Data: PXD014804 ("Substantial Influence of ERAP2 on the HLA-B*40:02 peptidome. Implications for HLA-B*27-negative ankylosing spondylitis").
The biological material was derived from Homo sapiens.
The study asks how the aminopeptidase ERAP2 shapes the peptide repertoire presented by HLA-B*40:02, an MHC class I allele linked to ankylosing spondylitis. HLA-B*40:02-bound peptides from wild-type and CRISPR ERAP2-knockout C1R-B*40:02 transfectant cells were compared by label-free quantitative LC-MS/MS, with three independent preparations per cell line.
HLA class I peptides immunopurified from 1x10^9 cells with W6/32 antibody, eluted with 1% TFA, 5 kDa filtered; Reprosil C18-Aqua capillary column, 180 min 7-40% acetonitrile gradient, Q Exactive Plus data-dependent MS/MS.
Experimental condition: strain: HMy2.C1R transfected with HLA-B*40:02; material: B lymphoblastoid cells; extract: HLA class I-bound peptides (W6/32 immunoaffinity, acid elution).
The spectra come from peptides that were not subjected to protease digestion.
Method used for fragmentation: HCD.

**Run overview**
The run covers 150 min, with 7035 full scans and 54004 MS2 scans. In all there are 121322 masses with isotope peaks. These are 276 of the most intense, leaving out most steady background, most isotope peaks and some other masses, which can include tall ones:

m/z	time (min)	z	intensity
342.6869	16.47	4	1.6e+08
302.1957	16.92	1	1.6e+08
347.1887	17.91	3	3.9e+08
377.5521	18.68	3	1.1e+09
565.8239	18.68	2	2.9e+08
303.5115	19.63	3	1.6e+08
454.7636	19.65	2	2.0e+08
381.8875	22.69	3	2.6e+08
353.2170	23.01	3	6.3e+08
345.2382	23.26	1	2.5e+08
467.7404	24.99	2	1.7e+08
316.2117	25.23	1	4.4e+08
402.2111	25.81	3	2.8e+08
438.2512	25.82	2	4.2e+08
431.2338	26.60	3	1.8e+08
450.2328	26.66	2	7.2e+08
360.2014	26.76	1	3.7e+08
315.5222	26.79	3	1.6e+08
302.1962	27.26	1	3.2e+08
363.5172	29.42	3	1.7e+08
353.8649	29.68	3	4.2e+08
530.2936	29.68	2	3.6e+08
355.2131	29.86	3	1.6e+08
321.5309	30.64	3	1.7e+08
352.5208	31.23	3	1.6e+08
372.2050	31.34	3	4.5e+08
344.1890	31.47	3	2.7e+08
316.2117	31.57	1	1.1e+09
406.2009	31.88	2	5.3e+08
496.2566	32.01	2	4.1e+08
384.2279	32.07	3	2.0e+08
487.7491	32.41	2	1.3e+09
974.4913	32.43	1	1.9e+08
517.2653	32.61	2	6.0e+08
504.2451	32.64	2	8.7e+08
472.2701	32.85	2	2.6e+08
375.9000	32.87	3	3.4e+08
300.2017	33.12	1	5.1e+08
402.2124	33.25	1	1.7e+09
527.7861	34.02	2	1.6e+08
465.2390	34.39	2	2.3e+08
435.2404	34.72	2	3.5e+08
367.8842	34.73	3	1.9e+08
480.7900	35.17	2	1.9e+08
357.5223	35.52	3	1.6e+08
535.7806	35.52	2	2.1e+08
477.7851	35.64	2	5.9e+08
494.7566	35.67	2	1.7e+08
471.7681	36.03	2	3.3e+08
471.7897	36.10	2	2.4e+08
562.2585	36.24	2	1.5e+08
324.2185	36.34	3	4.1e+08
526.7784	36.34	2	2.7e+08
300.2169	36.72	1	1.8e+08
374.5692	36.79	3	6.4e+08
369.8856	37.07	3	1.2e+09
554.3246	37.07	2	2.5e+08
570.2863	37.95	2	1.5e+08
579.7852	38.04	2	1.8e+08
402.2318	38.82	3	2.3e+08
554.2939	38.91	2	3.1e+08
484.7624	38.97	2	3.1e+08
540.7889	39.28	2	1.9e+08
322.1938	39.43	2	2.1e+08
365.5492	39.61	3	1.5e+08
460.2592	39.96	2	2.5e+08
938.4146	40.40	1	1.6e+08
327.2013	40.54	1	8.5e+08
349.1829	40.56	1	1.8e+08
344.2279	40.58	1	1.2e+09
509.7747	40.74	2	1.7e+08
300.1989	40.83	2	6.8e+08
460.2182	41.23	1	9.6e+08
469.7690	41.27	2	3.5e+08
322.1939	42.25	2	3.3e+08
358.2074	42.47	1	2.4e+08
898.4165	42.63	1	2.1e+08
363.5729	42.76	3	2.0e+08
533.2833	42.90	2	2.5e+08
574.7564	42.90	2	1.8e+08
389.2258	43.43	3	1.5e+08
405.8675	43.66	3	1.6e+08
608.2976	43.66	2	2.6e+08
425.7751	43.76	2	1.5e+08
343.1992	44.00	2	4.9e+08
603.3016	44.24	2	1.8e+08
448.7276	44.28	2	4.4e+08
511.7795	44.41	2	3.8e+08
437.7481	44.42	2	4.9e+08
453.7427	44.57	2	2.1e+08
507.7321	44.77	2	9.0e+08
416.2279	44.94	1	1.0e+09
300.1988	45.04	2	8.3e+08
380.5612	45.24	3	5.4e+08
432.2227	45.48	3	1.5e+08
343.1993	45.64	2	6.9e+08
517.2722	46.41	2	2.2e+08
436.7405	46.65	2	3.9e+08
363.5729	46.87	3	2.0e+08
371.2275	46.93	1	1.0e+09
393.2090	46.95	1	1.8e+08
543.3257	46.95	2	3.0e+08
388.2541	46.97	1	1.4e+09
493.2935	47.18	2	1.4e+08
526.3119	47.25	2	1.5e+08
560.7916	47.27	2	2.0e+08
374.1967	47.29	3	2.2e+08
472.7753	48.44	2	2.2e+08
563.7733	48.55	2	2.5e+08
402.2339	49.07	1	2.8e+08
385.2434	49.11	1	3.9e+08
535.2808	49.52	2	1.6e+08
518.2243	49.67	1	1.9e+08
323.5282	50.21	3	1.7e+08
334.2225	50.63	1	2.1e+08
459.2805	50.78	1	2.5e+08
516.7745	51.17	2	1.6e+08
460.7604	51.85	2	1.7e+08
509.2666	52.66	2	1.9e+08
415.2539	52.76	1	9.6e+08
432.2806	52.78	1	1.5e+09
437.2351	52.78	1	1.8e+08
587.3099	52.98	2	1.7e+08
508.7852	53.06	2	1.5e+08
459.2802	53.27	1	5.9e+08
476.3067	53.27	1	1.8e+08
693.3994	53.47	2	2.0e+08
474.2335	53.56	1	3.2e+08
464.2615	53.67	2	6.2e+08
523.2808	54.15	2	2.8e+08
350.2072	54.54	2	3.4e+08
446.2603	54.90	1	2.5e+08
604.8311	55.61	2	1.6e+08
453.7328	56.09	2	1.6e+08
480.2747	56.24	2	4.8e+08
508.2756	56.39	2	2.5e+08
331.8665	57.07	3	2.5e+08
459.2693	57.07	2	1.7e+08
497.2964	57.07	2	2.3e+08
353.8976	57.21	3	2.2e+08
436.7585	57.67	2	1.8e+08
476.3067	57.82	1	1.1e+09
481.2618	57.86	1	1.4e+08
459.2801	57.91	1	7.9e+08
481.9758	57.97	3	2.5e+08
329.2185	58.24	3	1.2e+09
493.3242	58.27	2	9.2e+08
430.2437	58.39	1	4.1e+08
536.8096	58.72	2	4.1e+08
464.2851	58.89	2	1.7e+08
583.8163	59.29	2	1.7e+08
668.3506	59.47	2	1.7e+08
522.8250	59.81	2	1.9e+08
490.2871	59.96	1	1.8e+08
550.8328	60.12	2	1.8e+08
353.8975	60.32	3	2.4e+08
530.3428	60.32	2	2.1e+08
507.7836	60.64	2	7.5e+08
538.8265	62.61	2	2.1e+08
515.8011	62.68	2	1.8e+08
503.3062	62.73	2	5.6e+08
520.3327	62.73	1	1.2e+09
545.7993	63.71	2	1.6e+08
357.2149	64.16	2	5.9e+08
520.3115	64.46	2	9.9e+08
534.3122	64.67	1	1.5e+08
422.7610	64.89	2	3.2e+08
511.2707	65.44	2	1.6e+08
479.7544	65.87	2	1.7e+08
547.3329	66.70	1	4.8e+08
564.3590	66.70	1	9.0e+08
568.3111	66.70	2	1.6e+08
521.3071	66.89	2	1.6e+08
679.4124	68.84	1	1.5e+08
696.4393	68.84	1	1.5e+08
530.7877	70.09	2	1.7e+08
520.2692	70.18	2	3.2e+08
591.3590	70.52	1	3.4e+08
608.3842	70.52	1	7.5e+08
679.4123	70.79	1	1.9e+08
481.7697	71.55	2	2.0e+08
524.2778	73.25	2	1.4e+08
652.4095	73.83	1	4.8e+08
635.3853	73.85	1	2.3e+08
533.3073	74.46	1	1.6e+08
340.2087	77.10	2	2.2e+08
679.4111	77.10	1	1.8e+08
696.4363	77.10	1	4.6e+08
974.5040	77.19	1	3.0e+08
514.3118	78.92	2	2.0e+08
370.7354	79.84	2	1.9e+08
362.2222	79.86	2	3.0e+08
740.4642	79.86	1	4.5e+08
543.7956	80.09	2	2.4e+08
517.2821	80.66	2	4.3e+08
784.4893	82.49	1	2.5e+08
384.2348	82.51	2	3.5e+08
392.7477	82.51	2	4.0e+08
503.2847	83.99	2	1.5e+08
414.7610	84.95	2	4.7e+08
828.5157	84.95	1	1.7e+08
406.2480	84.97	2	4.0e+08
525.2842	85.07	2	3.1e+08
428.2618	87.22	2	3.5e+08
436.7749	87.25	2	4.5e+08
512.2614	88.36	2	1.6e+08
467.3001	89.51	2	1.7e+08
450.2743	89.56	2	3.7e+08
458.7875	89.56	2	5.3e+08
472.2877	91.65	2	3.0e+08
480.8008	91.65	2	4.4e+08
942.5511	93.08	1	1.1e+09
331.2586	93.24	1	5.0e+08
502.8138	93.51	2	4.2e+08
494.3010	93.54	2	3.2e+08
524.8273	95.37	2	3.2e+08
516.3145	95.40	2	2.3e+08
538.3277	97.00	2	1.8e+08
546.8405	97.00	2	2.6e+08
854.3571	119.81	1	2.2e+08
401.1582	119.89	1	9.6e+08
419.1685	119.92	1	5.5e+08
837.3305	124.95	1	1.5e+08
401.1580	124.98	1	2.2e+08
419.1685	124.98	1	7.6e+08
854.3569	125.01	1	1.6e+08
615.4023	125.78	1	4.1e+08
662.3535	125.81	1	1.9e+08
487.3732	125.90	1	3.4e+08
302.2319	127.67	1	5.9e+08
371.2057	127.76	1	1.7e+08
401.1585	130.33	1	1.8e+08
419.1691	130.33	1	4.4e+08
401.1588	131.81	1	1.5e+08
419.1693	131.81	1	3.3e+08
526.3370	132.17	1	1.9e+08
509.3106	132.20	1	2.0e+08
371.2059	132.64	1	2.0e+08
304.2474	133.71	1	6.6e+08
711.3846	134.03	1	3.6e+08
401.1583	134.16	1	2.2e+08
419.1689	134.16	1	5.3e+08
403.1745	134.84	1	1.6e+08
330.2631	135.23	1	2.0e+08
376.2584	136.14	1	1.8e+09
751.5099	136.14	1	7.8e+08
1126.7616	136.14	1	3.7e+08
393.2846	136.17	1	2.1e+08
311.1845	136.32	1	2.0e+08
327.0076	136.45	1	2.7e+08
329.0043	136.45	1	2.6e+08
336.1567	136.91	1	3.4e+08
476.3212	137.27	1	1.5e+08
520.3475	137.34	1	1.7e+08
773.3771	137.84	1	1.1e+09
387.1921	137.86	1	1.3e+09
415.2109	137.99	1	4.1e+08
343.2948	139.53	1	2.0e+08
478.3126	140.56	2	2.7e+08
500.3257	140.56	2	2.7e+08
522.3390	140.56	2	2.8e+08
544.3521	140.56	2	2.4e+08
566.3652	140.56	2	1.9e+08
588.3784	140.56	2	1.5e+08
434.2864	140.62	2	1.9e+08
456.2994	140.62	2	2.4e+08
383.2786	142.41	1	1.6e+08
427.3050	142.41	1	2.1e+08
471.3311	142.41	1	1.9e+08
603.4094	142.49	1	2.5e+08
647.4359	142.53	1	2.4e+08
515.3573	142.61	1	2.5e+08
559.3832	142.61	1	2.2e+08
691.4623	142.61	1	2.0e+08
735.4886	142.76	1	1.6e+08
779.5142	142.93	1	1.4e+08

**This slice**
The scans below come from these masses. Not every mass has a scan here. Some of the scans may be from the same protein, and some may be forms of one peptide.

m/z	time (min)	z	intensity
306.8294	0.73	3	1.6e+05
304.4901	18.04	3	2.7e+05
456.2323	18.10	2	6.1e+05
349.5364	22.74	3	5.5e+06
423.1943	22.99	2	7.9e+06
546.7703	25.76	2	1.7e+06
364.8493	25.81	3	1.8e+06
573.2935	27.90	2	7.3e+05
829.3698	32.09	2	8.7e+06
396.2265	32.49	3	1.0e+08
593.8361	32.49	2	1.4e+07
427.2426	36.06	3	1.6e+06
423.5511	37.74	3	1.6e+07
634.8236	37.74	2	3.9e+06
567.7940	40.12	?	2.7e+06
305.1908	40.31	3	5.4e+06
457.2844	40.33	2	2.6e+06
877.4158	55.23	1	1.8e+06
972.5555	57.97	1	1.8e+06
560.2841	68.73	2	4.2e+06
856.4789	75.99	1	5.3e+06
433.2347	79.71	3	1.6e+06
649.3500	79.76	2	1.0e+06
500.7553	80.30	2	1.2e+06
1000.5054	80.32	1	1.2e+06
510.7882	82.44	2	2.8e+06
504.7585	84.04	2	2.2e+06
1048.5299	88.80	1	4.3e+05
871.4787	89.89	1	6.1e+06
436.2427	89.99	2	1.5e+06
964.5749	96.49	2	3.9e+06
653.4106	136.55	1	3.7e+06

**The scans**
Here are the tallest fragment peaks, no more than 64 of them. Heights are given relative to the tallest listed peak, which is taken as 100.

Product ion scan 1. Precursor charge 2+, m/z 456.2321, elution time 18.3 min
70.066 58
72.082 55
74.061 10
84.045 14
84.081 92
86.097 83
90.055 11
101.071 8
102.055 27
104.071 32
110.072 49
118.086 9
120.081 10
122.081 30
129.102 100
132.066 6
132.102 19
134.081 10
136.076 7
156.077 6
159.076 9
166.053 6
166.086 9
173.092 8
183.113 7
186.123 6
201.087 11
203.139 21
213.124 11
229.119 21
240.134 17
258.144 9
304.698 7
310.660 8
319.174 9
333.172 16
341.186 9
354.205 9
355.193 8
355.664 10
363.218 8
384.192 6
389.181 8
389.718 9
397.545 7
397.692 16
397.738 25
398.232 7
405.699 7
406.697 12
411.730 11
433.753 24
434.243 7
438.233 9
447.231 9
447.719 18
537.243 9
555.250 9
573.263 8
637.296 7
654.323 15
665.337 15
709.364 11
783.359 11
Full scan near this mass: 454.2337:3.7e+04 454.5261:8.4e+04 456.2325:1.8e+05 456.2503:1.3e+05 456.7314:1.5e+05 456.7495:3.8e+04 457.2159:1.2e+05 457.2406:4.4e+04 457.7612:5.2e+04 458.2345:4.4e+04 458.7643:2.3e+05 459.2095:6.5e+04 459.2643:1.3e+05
Match: KEVNGHEV [99%]
Source protein: Protein PALS2 (PALS2, Q9NZW5)
Annotation: 72.082 -> imm V; 84.045 -> imm E-H2O; 84.081 -> imm K-NH3; 102.055 -> imm E; 110.072 -> imm H; 118.086 -> y1; 229.119 -> y2-H2O; 240.134 -> b2-H2O; 258.144 -> b2; 333.172 -> b6^2; 384.192 -> y3; 389.181 -> b7-NH3^2; 397.692 -> b7^2; 447.231 -> p-H2O^2; 447.719 -> p-NH3^2; 537.243 -> y5-H2O; 555.250 -> y5; 637.296 -> y6-NH3; 654.323 -> y6; 665.337 -> b6; 783.359 -> y7

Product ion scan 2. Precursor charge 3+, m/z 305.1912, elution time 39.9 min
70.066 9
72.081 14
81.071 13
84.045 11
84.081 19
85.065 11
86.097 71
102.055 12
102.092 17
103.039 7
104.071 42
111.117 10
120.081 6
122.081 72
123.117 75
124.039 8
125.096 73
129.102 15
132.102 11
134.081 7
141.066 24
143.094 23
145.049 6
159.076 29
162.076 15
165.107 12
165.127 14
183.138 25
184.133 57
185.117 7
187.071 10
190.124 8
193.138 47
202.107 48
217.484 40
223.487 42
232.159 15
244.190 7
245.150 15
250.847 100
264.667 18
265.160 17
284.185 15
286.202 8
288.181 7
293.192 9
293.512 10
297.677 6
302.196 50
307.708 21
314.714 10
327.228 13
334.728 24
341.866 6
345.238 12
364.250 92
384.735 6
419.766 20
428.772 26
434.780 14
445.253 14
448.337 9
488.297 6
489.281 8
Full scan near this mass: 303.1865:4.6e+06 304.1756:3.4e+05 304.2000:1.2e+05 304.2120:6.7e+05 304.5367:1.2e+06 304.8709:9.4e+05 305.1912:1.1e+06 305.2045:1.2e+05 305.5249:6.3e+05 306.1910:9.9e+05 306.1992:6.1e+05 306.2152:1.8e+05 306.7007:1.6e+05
Match: GEVRARLL [95%]
Source protein: Programmed cell death protein 7 (PDCD7, Q8N8D1)
Annotation: 72.081 -> imm V; 84.045 -> imm E-H2O; 86.097 -> imm L/I; 102.055 -> imm E; 132.102 -> y1; 159.076 -> a2; 187.071 -> b2; 314.714 -> y5^2; 364.250 -> y6^2; 419.766 -> y7-H2O^2; 428.772 -> y7^2

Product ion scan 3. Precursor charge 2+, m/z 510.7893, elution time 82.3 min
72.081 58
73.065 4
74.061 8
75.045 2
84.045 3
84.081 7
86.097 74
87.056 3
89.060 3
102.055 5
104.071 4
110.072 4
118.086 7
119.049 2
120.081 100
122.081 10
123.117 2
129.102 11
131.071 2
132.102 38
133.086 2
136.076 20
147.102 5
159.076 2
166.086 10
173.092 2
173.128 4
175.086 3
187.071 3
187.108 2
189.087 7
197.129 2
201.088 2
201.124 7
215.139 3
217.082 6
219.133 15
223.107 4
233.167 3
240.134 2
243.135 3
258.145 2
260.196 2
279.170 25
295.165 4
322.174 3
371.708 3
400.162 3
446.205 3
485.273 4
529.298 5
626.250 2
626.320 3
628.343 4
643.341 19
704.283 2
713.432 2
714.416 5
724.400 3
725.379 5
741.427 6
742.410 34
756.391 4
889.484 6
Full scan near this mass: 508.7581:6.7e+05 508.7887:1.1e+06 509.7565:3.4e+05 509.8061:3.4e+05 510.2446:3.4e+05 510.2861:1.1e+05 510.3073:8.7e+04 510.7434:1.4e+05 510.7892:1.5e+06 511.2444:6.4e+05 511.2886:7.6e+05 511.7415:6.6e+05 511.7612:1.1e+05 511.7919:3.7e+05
Match: KETGLNVFL [99%]
Source protein: Mucosa-associated lymphoid tissue lymphoma translocation protein 1 (MALT1, Q9UDY8)
Annotation: 72.081 -> imm V; 74.061 -> imm T; 84.045 -> imm E-H2O; 84.081 -> imm K-NH3; 86.097 -> imm L/I; 87.056 -> imm N; 102.055 -> imm E; 120.081 -> imm F; 132.102 -> y1; 159.076 -> int. TG; 240.134 -> b2-H2O; 258.145 -> b2; 279.170 -> y2; 322.174 -> b6^2; 371.708 -> b7^2; 529.298 -> b5; 626.320 -> b6-NH3; 643.341 -> b6; 714.416 -> a7; 724.400 -> b7-H2O; 725.379 -> b7-NH3; 742.410 -> b7; 889.484 -> b8

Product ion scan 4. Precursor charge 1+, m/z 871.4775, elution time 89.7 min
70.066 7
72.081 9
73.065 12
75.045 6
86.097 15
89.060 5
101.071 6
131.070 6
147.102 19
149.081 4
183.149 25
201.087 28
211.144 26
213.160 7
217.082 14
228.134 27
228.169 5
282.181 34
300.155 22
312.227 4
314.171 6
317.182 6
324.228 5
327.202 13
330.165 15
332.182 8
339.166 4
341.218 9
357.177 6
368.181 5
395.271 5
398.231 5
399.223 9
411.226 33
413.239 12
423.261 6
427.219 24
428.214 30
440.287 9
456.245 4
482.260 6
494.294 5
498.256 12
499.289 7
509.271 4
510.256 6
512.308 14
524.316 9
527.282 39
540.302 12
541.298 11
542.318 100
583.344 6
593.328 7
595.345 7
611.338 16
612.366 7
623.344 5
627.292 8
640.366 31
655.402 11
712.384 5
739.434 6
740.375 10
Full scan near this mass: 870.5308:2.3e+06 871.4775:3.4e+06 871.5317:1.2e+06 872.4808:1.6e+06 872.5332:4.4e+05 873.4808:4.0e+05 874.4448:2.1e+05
Match: SELPIAEL [85%]; or TDLPLALE [15%]
Different peptides fit this precursor.
Source protein: WD repeat-containing protein 26 (WDR26, Q9H7D7)
Annotation, assuming the first: 70.066 -> imm P; 86.097 -> imm L/I; 217.082 -> b2; 282.181 -> int. PIA; 314.171 -> y3-H2O; 324.228 -> int. LPI; 330.165 -> b3; 332.182 -> y3; 399.223 -> a4; 411.226 -> int. PIAE; 427.219 -> b4; 512.308 -> a5; 540.302 -> b5; 542.318 -> y5; 583.344 -> a6; 593.328 -> b6-H2O; 611.338 -> b6; 655.402 -> y6; 712.384 -> a7; 740.375 -> b7

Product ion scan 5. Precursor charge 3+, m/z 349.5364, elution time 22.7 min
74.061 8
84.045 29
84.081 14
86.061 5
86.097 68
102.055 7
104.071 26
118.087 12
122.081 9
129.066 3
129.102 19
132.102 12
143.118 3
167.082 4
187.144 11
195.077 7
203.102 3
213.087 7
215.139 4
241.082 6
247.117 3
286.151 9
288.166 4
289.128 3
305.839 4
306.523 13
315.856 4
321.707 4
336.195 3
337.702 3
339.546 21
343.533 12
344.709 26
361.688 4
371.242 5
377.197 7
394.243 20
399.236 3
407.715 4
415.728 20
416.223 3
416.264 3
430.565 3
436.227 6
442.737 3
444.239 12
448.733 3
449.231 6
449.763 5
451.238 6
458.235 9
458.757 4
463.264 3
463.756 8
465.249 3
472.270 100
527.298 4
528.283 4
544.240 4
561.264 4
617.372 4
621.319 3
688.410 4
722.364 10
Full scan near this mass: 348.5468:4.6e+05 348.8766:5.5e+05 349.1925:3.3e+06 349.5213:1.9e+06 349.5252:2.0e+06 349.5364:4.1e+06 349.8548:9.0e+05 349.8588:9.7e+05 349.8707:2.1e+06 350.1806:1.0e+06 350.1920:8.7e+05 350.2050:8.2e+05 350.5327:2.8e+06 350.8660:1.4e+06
Match: unassigned

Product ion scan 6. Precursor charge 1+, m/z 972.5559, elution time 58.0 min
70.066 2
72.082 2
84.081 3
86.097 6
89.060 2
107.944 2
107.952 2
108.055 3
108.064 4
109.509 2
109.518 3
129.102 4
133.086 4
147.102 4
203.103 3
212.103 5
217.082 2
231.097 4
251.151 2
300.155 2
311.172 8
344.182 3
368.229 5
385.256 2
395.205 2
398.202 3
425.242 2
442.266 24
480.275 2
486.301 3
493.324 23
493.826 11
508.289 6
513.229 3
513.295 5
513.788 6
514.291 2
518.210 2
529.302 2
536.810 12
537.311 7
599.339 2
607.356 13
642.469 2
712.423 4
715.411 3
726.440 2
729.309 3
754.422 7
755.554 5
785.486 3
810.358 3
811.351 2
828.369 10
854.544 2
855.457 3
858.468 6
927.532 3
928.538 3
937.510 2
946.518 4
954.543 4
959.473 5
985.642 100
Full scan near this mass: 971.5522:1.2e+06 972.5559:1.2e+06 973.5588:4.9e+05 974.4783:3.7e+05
Match: KEHLVFTV [90%]
Source protein: Mucosa-associated lymphoid tissue lymphoma translocation protein 1 (MALT1, Q9UDY8)
Annotation: 72.082 -> imm V; 84.081 -> imm K-NH3; 86.097 -> imm L/I; 395.205 -> b3; 508.289 -> b4; 607.356 -> b5; 715.411 -> y6; 754.422 -> b6; 855.457 -> b7; 954.543 -> p-H2O

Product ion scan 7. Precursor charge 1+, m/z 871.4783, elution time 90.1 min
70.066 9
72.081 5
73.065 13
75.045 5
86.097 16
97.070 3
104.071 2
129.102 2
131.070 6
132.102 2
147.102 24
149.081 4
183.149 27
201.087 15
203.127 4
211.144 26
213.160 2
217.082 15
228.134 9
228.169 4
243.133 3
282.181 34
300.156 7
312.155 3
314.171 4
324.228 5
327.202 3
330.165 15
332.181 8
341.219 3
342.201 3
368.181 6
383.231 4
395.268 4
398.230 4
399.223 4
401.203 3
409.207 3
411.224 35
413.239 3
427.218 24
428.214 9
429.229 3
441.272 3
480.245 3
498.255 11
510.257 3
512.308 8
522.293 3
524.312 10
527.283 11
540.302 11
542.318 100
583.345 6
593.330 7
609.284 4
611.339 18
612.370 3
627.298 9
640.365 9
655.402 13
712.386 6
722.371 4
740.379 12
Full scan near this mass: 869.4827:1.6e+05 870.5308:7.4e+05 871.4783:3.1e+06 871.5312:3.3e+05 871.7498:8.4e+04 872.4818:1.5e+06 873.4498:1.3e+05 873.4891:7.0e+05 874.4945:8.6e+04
The same precursor as scan 4 and at about the same time. Recurring here: scan 4's b3, b4, b5, b6, b7, y3, y5 and y6.
Match: SELPIAEL [99%]
Source protein: WD repeat-containing protein 26 (WDR26, Q9H7D7)
Annotation: 70.066 -> imm P; 86.097 -> imm L/I; 132.102 -> y1; 183.149 -> int. LP-CO; 201.087 -> int. AE; 211.144 -> int. LP; 217.082 -> b2; 243.133 -> y2-H2O; 282.181 -> int. PIA; 314.171 -> y3-H2O; 324.228 -> int. LPI; 330.165 -> b3; 332.181 -> y3; 399.223 -> a4; 409.207 -> b4-H2O; 411.224 -> int. PIAE; 427.218 -> b4; 512.308 -> a5; 522.293 -> b5-H2O; 524.312 -> y5-H2O; 540.302 -> b5; 542.318 -> y5; 583.345 -> a6; 593.330 -> b6-H2O; 611.339 -> b6; 655.402 -> y6; 712.386 -> a7; 722.371 -> b7-H2O; 740.379 -> b7

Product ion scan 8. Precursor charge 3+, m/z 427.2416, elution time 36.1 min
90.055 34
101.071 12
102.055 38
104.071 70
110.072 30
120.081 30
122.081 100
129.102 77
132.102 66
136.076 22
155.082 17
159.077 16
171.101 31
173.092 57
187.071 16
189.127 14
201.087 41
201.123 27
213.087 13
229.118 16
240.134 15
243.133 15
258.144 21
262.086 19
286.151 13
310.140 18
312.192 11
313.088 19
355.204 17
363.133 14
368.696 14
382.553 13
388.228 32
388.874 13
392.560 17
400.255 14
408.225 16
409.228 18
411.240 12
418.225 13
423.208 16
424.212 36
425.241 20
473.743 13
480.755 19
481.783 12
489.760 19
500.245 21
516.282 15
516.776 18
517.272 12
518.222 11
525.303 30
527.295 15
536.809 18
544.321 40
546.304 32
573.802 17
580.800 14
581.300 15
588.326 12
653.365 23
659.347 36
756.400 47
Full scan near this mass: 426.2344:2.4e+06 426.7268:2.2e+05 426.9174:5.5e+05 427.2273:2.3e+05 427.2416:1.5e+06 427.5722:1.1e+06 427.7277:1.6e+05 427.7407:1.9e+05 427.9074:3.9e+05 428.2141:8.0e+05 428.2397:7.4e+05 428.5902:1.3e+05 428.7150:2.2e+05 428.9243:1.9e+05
Match: REHANKLIEVA [90%]
Source protein: Catenin alpha-1 (CTNNA1, P35221)
Annotation: 90.055 -> y1; 102.055 -> imm E; 110.072 -> imm H; 189.127 -> y2; 286.151 -> b2; 368.696 -> b6^2; 423.208 -> b3; 425.241 -> b7^2; 481.783 -> b8^2; 546.304 -> b9^2

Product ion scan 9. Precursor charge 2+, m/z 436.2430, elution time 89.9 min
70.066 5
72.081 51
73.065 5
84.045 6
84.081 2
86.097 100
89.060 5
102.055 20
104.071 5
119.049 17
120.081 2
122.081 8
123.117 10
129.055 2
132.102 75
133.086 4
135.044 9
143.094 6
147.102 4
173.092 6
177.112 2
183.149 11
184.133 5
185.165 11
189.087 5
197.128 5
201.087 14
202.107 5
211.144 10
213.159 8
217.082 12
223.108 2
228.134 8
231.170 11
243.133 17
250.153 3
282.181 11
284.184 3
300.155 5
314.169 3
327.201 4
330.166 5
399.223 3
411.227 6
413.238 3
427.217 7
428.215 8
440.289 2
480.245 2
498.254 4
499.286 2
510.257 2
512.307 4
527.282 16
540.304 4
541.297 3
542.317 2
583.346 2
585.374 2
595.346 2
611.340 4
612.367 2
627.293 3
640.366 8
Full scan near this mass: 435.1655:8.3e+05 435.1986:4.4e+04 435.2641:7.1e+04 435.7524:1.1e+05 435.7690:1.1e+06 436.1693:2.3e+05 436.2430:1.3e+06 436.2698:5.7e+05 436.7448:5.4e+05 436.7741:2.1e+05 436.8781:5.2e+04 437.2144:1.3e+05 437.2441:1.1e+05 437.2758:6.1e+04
The same neutral mass as scan 7, at another charge and at about the same time. The peaks in common include scan 7's b2, b3, b4, b5, b6, y1 and y5.
Match: SELPIAEL [98%]
Source protein: WD repeat-containing protein 26 (WDR26, Q9H7D7)
Annotation: 70.066 -> imm P; 84.045 -> imm E-H2O; 86.097 -> imm L/I; 102.055 -> imm E; 132.102 -> y1; 173.092 -> int. AE-CO; 183.149 -> int. LP-CO; 189.087 -> a2; 201.087 -> int. AE; 211.144 -> int. LP; 217.082 -> b2; 243.133 -> y2-H2O; 282.181 -> int. PIA; 314.169 -> y3-H2O; 330.166 -> b3; 399.223 -> a4; 411.227 -> int. PIAE; 427.217 -> b4; 512.307 -> a5; 540.304 -> b5; 542.317 -> y5; 583.346 -> a6; 611.340 -> b6

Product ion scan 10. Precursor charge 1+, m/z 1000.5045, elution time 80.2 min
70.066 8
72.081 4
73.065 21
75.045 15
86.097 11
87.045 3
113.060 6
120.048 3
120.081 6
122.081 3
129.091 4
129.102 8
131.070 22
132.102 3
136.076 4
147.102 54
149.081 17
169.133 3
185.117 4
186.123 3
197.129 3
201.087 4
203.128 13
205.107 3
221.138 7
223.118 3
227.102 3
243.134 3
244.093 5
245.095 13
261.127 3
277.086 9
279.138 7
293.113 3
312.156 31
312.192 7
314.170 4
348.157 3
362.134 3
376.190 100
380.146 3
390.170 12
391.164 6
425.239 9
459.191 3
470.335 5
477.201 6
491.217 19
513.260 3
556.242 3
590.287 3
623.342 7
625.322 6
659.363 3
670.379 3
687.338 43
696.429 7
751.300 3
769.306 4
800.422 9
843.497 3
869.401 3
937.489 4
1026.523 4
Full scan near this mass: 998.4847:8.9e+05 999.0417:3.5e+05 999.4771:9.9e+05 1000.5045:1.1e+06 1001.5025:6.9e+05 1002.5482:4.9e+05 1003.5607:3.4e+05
Match: AELPVDPM[Oxidation]L [99%]
Source protein: Pre-mRNA-splicing factor ATP-dependent RNA helicase DHX16 (DHX16, O60231)
Annotation: 70.066 -> imm P; 72.081 -> imm V; 86.097 -> imm L/I; 132.102 -> y1; 201.087 -> b2; 261.127 -> y2-H2O; 279.138 -> y2; 312.156 -> int. PVD; 312.192 -> y3-CH4SO; 314.170 -> b3; 376.190 -> y3; 425.239 -> int. LPVD; 459.191 -> int. VDPM[Oxidation]; 491.217 -> y4; 556.242 -> int. PVDPM[Oxidation]; 590.287 -> y5; 623.342 -> y6-CH4SO; 625.322 -> b6; 687.338 -> y6; 800.422 -> y7; 869.401 -> b8

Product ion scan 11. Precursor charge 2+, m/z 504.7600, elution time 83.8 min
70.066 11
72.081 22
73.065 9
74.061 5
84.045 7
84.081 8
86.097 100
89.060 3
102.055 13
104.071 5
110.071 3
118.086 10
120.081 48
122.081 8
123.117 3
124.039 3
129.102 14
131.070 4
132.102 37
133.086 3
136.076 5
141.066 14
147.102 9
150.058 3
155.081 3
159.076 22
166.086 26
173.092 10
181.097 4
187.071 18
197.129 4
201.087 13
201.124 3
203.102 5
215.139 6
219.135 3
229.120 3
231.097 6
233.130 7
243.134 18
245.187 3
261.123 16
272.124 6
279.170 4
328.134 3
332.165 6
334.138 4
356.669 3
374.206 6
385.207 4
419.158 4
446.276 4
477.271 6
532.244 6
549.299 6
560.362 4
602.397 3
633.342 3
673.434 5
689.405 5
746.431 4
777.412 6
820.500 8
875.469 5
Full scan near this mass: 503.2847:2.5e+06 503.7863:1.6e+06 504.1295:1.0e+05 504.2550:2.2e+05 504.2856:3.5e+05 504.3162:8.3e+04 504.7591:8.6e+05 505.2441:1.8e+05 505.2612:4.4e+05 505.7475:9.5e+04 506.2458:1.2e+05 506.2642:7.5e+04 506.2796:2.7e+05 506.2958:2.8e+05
Match: AEAIM[Oxidation]PTIF [98%]
Source protein: CLIP-associating protein 1 (CLASP1, Q7Z460)
Annotation: 70.066 -> imm P; 74.061 -> imm T; 84.045 -> imm E-H2O; 86.097 -> imm L/I; 102.055 -> imm E; 120.081 -> imm F; 166.086 -> y1; 173.092 -> a2; 201.087 -> b2; 272.124 -> b3; 279.170 -> y2; 332.165 -> int. AIM[Oxidation]; 385.207 -> b4; 477.271 -> y4; 532.244 -> b5

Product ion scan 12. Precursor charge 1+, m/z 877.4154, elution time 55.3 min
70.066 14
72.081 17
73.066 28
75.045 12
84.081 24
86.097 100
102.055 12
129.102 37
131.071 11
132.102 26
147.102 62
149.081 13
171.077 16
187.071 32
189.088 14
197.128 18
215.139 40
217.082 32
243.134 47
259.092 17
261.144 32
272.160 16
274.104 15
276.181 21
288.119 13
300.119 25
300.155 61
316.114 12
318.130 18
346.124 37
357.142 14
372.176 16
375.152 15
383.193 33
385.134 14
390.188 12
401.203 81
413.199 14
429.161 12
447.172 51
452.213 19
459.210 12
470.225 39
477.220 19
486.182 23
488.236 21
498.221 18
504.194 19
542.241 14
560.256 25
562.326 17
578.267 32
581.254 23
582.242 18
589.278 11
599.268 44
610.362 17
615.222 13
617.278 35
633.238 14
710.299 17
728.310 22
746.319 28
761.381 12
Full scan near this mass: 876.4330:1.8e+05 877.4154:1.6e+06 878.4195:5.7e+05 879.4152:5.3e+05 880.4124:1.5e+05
Match: GEITSEEL [99%]
Source protein: E3 ubiquitin-protein ligase RNF6 (RNF6, Q9Y252)
Annotation: 86.097 -> imm L/I; 102.055 -> imm E; 132.102 -> y1; 171.077 -> int. TS-H2O; 187.071 -> b2; 189.088 -> int. TS; 197.128 -> int. IT-H2O; 215.139 -> int. IT; 217.082 -> int. SE; 243.134 -> y2-H2O; 259.092 -> int. EE; 261.144 -> y2; 272.160 -> a3; 300.119 -> int. TSE-H2O; 300.155 -> b3; 318.130 -> int. TSE; 346.124 -> int. SEE; 372.176 -> y3-H2O; 383.193 -> b4-H2O; 390.188 -> y3; 401.203 -> b4; 447.172 -> int. TSEE; 459.210 -> y4-H2O; 470.225 -> b5-H2O; 477.220 -> y4; 488.236 -> b5; 560.256 -> y5-H2O; 578.267 -> y5; 599.268 -> b6-H2O; 617.278 -> b6; 728.310 -> b7-H2O; 746.319 -> b7

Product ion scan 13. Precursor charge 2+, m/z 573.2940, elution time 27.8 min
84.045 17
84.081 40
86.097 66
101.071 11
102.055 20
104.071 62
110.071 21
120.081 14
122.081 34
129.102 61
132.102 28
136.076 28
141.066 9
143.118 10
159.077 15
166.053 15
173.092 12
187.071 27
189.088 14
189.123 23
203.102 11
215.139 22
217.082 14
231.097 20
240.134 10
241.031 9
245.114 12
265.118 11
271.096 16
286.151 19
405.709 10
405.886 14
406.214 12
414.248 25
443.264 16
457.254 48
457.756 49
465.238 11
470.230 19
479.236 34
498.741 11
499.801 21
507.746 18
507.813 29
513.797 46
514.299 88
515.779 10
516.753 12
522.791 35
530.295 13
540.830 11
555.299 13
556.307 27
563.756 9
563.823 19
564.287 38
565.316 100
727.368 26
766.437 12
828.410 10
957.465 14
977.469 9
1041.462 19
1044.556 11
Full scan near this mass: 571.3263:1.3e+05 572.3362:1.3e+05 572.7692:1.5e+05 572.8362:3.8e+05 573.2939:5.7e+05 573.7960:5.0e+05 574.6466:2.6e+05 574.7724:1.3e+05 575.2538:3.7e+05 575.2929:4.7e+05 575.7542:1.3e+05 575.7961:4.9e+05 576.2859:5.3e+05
Match: REKPTDTEGL [99%]
Source protein: Protein phosphatase 1 regulatory subunit 12B (PPP1R12B, O60237)
Annotation: 84.045 -> imm E-H2O; 84.081 -> imm K-NH3; 86.097 -> imm L/I; 102.055 -> imm E; 132.102 -> y1; 189.123 -> y2; 286.151 -> b2; 405.709 -> b7-H2O^2; 414.248 -> b3; 470.230 -> b8-H2O^2; 479.236 -> b8^2; 498.741 -> b9-H2O^2; 507.746 -> b9^2; 564.287 -> p-H2O^2; 727.368 -> b6; 957.465 -> b8

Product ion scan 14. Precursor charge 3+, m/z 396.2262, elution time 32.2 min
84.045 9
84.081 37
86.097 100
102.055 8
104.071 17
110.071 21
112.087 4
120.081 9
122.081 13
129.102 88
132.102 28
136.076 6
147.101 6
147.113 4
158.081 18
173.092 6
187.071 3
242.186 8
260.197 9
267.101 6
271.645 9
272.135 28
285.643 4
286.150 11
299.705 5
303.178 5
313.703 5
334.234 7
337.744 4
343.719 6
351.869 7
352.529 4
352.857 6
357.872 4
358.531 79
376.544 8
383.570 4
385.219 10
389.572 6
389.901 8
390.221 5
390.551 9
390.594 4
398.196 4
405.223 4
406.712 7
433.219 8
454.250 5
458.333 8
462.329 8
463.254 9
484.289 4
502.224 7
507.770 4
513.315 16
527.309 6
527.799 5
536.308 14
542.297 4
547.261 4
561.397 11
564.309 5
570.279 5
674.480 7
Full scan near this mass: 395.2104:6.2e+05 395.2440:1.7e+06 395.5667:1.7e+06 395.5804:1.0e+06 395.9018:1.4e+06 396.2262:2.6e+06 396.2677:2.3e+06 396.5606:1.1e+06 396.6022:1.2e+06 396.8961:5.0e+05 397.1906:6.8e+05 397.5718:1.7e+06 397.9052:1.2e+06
Match: RESERQLRL [90%]
Source protein: Phosphatidylinositol 3,4,5-trisphosphate-dependent Rac exchanger 1 protein (PREX1, Q8TCU6)
Annotation: 84.045 -> imm E-H2O; 86.097 -> imm L/I; 102.055 -> imm E; 112.087 -> imm R-NH3; 132.102 -> y1; 286.150 -> b2; 390.221 -> p-H2O^3; 390.551 -> p-NH3^3; 502.224 -> b4

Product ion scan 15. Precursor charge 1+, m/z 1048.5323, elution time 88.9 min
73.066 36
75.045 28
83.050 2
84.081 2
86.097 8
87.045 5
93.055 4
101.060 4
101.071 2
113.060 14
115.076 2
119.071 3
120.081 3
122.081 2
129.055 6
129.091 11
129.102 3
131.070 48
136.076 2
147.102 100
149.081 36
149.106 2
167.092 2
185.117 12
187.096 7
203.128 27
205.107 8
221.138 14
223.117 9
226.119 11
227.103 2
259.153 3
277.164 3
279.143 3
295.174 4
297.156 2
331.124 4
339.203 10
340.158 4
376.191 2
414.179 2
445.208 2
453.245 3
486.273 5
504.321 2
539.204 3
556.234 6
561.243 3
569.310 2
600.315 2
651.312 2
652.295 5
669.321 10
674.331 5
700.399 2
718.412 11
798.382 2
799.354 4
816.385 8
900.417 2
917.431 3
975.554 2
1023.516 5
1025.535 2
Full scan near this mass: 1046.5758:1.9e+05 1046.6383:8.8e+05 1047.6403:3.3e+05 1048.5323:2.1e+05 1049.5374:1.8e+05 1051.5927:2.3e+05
Match: SENPQLFTI [90%]
Source protein: DnaJ homolog subfamily C member 13 (DNAJC13, O75165)
Annotation: 86.097 -> imm L/I; 101.071 -> imm Q; 120.081 -> imm F; 331.124 -> b3; 539.204 -> b5-NH3; 556.234 -> b5; 651.312 -> b6-H2O; 652.295 -> b6-NH3; 669.321 -> b6; 700.399 -> y6-H2O; 718.412 -> y6; 798.382 -> b7-H2O; 799.354 -> b7-NH3; 816.385 -> b7; 900.417 -> b8-NH3; 917.431 -> b8

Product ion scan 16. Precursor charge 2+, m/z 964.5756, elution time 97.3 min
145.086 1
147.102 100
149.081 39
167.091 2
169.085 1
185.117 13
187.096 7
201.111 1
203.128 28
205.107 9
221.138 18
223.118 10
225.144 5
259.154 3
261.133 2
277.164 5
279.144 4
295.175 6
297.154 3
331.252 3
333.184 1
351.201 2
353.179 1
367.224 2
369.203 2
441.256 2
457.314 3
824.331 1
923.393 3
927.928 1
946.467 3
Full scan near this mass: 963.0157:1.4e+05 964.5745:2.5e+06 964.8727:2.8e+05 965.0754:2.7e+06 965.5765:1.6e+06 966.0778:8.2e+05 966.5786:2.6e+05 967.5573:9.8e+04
Match: no reliable match

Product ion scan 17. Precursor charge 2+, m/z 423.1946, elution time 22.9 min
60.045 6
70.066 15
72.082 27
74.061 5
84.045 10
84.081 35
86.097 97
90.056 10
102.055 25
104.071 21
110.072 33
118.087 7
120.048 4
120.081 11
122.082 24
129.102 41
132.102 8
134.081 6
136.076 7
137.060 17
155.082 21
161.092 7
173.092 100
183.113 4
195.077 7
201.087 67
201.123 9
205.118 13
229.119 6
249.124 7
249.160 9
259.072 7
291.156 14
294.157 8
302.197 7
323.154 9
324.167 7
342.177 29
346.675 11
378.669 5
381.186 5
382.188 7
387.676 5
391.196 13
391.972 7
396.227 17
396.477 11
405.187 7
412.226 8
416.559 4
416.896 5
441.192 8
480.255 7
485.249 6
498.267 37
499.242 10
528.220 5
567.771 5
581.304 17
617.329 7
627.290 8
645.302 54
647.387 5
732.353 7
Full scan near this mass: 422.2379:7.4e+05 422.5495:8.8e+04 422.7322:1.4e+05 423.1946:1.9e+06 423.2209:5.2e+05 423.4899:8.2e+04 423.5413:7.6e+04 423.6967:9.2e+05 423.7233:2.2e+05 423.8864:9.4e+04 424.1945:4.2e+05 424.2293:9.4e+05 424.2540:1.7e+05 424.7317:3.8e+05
Match: AEM[Oxidation]GVHSV [99%]
Source protein: Uridine-cytidine kinase-like 1 (UCKL1, Q9NWZ5)
Annotation: 60.045 -> imm S; 72.082 -> imm V; 84.045 -> imm E-H2O; 102.055 -> imm E; 110.072 -> imm H; 118.087 -> y1; 173.092 -> a2; 201.087 -> b2; 205.118 -> y2; 291.156 -> y6-CH4SO^2; 294.157 -> int. GVH; 323.154 -> y6^2; 324.167 -> y3-H2O; 342.177 -> y3; 378.669 -> y7-H2O^2; 381.186 -> int. GVHS; 387.676 -> y7^2; 391.196 -> p-CH4SO^2; 441.192 -> int. M[Oxidation]GVH; 480.255 -> y5-H2O; 498.267 -> y5; 581.304 -> y6-CH4SO; 627.290 -> y6-H2O; 645.302 -> y6

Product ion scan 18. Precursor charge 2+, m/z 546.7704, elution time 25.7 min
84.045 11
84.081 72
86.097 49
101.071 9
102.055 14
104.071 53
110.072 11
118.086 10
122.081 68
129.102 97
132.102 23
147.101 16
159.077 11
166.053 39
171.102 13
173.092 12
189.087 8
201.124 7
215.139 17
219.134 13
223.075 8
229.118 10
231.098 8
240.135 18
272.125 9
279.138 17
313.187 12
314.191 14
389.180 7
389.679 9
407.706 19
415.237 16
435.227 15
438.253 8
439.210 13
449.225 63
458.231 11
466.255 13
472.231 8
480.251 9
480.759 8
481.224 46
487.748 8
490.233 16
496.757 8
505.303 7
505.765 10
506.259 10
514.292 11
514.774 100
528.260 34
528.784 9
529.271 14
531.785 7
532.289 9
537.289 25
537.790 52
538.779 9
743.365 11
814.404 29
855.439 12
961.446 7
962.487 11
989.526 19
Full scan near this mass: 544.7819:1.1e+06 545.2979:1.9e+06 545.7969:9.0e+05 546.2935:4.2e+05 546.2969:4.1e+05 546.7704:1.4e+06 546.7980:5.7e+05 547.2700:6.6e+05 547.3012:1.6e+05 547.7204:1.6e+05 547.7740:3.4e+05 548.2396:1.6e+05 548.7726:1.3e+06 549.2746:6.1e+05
Match: KEREEAAM[Oxidation]L [90%]
Source protein: DNA-binding protein SMUBP-2 (IGHMBP2, P38935)
Annotation: 84.045 -> imm E-H2O; 84.081 -> imm K-NH3; 86.097 -> imm L/I; 102.055 -> imm E; 132.102 -> y1; 215.139 -> y2-CH4SO; 240.135 -> b2-H2O; 279.138 -> y2; 407.706 -> b7^2; 481.224 -> b8^2; 514.774 -> p-CH4SO^2; 743.365 -> b6; 814.404 -> b7; 961.446 -> b8

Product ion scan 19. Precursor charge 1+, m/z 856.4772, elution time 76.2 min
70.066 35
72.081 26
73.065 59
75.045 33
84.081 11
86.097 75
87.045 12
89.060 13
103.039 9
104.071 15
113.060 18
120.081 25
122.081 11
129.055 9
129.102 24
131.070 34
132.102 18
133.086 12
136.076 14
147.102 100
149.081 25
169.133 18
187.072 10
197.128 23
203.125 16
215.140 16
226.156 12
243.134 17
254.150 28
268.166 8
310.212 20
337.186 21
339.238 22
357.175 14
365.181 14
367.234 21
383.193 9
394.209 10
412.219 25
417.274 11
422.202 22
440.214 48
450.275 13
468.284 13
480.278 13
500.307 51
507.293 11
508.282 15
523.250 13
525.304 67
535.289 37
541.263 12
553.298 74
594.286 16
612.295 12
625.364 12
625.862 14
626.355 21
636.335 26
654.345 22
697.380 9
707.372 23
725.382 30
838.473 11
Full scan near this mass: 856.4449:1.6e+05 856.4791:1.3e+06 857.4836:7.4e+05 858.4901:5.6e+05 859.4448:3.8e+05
Match: GEGPVITAL [80%]; or DIPNLTAL [15%]
Different peptides fit this precursor.
Source protein: Lon protease homolog, mitochondrial (LONP1, P36776), if the peptide is right
Annotation, assuming the first: 70.066 -> imm P; 72.081 -> imm V; 86.097 -> imm L/I; 132.102 -> y1; 187.072 -> b2; 254.150 -> int. GPV; 310.212 -> int. PVI; 367.234 -> int. GPVI; 383.193 -> int. EGPV; 412.219 -> a5; 417.274 -> y4; 422.202 -> b5-H2O; 440.214 -> b5; 525.304 -> a6; 535.289 -> b6-H2O; 553.298 -> b6; 626.355 -> a7; 636.335 -> b7-H2O; 654.345 -> b7; 707.372 -> b8-H2O; 725.382 -> b8; 838.473 -> p-H2O

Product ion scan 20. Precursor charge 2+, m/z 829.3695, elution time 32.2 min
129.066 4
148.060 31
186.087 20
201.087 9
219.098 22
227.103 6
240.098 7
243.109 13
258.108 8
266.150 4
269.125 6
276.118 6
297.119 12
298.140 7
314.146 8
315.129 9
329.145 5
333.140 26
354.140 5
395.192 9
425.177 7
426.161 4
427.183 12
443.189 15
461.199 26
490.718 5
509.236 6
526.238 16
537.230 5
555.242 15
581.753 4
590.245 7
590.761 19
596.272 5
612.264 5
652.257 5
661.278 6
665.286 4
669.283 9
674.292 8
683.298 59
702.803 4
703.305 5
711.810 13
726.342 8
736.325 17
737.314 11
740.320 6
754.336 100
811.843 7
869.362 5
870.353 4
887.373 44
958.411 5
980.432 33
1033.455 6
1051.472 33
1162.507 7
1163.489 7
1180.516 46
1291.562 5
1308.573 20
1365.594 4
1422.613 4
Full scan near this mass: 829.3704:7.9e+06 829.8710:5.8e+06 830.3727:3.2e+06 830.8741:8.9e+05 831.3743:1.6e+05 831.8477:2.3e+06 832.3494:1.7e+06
Match: not identified

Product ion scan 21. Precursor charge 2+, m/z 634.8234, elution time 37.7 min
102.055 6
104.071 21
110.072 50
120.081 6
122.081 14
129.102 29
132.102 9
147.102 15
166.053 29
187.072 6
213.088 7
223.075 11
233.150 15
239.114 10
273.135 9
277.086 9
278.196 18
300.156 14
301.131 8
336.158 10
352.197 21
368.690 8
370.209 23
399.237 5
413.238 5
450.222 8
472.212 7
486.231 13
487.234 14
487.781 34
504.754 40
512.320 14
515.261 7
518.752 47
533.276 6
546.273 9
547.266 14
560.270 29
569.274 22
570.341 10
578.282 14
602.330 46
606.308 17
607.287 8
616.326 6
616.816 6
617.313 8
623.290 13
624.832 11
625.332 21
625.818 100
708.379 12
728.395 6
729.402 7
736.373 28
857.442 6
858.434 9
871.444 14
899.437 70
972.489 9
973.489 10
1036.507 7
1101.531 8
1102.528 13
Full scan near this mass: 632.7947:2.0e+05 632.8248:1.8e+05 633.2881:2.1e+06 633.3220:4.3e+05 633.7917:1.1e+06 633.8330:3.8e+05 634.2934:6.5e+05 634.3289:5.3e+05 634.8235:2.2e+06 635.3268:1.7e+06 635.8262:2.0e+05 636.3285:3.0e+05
Match: REAEHLYHTL [99%]
Source protein: CLIP-associating protein 1 (CLASP1, Q7Z460)
Annotation: 102.055 -> imm E; 110.072 -> imm H; 132.102 -> y1; 233.150 -> y2; 239.114 -> int. HT; 273.135 -> int. YH-CO; 301.131 -> int. YH; 352.197 -> y3-H2O; 368.690 -> b6^2; 370.209 -> y3; 450.222 -> b7^2; 486.231 -> b4; 515.261 -> y4-H2O; 518.752 -> b8^2; 533.276 -> y4; 560.270 -> b9-H2O^2; 569.274 -> b9^2; 623.290 -> b5; 625.818 -> p-H2O^2; 708.379 -> a6; 736.373 -> b6; 871.444 -> a7; 899.437 -> b7

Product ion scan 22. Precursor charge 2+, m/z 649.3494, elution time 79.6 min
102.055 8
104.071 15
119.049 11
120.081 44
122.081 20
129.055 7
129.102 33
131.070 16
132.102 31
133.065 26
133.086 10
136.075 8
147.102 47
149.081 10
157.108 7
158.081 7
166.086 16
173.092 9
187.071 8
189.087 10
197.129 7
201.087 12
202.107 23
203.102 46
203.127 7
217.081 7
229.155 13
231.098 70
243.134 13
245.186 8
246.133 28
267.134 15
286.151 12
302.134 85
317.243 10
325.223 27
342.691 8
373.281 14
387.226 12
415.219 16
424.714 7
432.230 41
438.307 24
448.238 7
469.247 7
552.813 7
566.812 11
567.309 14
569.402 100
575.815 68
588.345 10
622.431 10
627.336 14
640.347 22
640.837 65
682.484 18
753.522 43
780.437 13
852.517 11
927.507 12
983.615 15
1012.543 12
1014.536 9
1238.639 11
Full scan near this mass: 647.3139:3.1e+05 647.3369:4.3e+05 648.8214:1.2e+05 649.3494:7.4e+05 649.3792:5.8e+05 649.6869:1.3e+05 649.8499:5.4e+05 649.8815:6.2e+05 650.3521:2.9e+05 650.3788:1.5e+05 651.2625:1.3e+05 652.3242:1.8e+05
Match: REIRELFSTF [90%]
Source protein: Probable RNA-binding protein 19 (RBM19, Q9Y4C8)
Annotation: 102.055 -> imm E; 120.081 -> imm F; 166.086 -> y1; 267.134 -> y2; 286.151 -> b2; 342.691 -> b5^2; 566.812 -> b9^2; 567.309 -> b9^2+i; 640.347 -> p-H2O^2; 640.837 -> p-NH3^2; 780.437 -> b6-NH3; 927.507 -> b7-NH3; 1012.543 -> y8; 1014.536 -> b8-NH3

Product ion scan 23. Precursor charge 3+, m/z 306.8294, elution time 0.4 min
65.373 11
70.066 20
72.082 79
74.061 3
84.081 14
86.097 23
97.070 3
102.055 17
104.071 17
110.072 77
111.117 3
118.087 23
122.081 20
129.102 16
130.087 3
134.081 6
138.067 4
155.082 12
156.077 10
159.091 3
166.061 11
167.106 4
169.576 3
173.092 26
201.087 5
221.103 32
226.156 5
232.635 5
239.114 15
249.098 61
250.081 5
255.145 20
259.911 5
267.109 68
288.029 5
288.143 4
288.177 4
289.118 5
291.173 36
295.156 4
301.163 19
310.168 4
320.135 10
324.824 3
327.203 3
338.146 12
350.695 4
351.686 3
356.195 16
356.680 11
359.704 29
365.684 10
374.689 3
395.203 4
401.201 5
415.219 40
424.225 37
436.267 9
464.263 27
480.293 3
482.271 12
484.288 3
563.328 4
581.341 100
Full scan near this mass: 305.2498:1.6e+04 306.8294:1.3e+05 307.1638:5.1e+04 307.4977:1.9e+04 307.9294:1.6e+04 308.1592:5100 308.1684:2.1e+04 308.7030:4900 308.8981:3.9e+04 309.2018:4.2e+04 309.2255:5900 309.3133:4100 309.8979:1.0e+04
Match: no peptide assigned

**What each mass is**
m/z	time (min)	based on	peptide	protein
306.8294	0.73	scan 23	unassigned	-
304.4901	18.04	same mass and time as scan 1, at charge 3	KEVNGHEV	PALS2
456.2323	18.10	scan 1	KEVNGHEV	PALS2
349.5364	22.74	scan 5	unassigned	-
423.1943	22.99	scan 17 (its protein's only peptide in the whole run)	AEM[Oxidation]GVHSV	UCKL1 (rests on one peptide)
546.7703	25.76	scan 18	KEREEAAM[Oxidation]L	IGHMBP2
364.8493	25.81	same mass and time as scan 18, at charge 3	KEREEAAM[Oxidation]L	IGHMBP2
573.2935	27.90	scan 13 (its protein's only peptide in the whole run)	REKPTDTEGL	PPP1R12B (rests on one peptide)
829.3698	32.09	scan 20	unassigned	-
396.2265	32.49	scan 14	RESERQLRL	PREX1
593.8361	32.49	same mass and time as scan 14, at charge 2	RESERQLRL	PREX1
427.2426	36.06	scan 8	REHANKLIEVA	CTNNA1
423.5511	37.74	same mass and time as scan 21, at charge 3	REAEHLYHTL	CLASP1
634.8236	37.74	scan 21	REAEHLYHTL	CLASP1
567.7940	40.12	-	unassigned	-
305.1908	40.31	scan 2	GEVRARLL	PDCD7
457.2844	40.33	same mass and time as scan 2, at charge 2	GEVRARLL	PDCD7
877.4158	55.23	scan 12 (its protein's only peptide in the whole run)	GEITSEEL	RNF6 (rests on one peptide)
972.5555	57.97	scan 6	KEHLVFTV	MALT1
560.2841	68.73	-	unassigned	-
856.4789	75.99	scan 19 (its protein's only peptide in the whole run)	GEGPVITAL (uncertain)	LONP1, if the peptide is right (rests on one peptide)
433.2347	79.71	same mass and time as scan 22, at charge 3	REIRELFSTF	RBM19
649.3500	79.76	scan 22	REIRELFSTF	RBM19
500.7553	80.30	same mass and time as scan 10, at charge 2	AELPVDPM[Oxidation]L	DHX16
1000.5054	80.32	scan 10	AELPVDPM[Oxidation]L	DHX16
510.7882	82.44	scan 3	KETGLNVFL	MALT1
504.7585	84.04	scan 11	AEAIM[Oxidation]PTIF	CLASP1
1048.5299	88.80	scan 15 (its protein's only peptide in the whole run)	SENPQLFTI	DNAJC13 (rests on one peptide)
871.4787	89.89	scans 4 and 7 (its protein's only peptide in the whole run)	SELPIAEL	WDR26 (rests on one peptide)
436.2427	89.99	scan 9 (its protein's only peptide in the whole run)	SELPIAEL	WDR26 (rests on one peptide)
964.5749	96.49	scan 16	unassigned	-
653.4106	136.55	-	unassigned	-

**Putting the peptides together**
- Scans 3 and 6: 2 peptides of Mucosa-associated lymphoid tissue lymphoma translocation protein 1 (MALT1, Q9UDY8). These scans cover residues 452-460 and 679-686 of its 824 residues.
- Scans 11 and 21: 2 peptides of CLIP-associating protein 1 (CLASP1, Q7Z460). These scans cover residues 407-415 and 519-528 of its 1538 residues.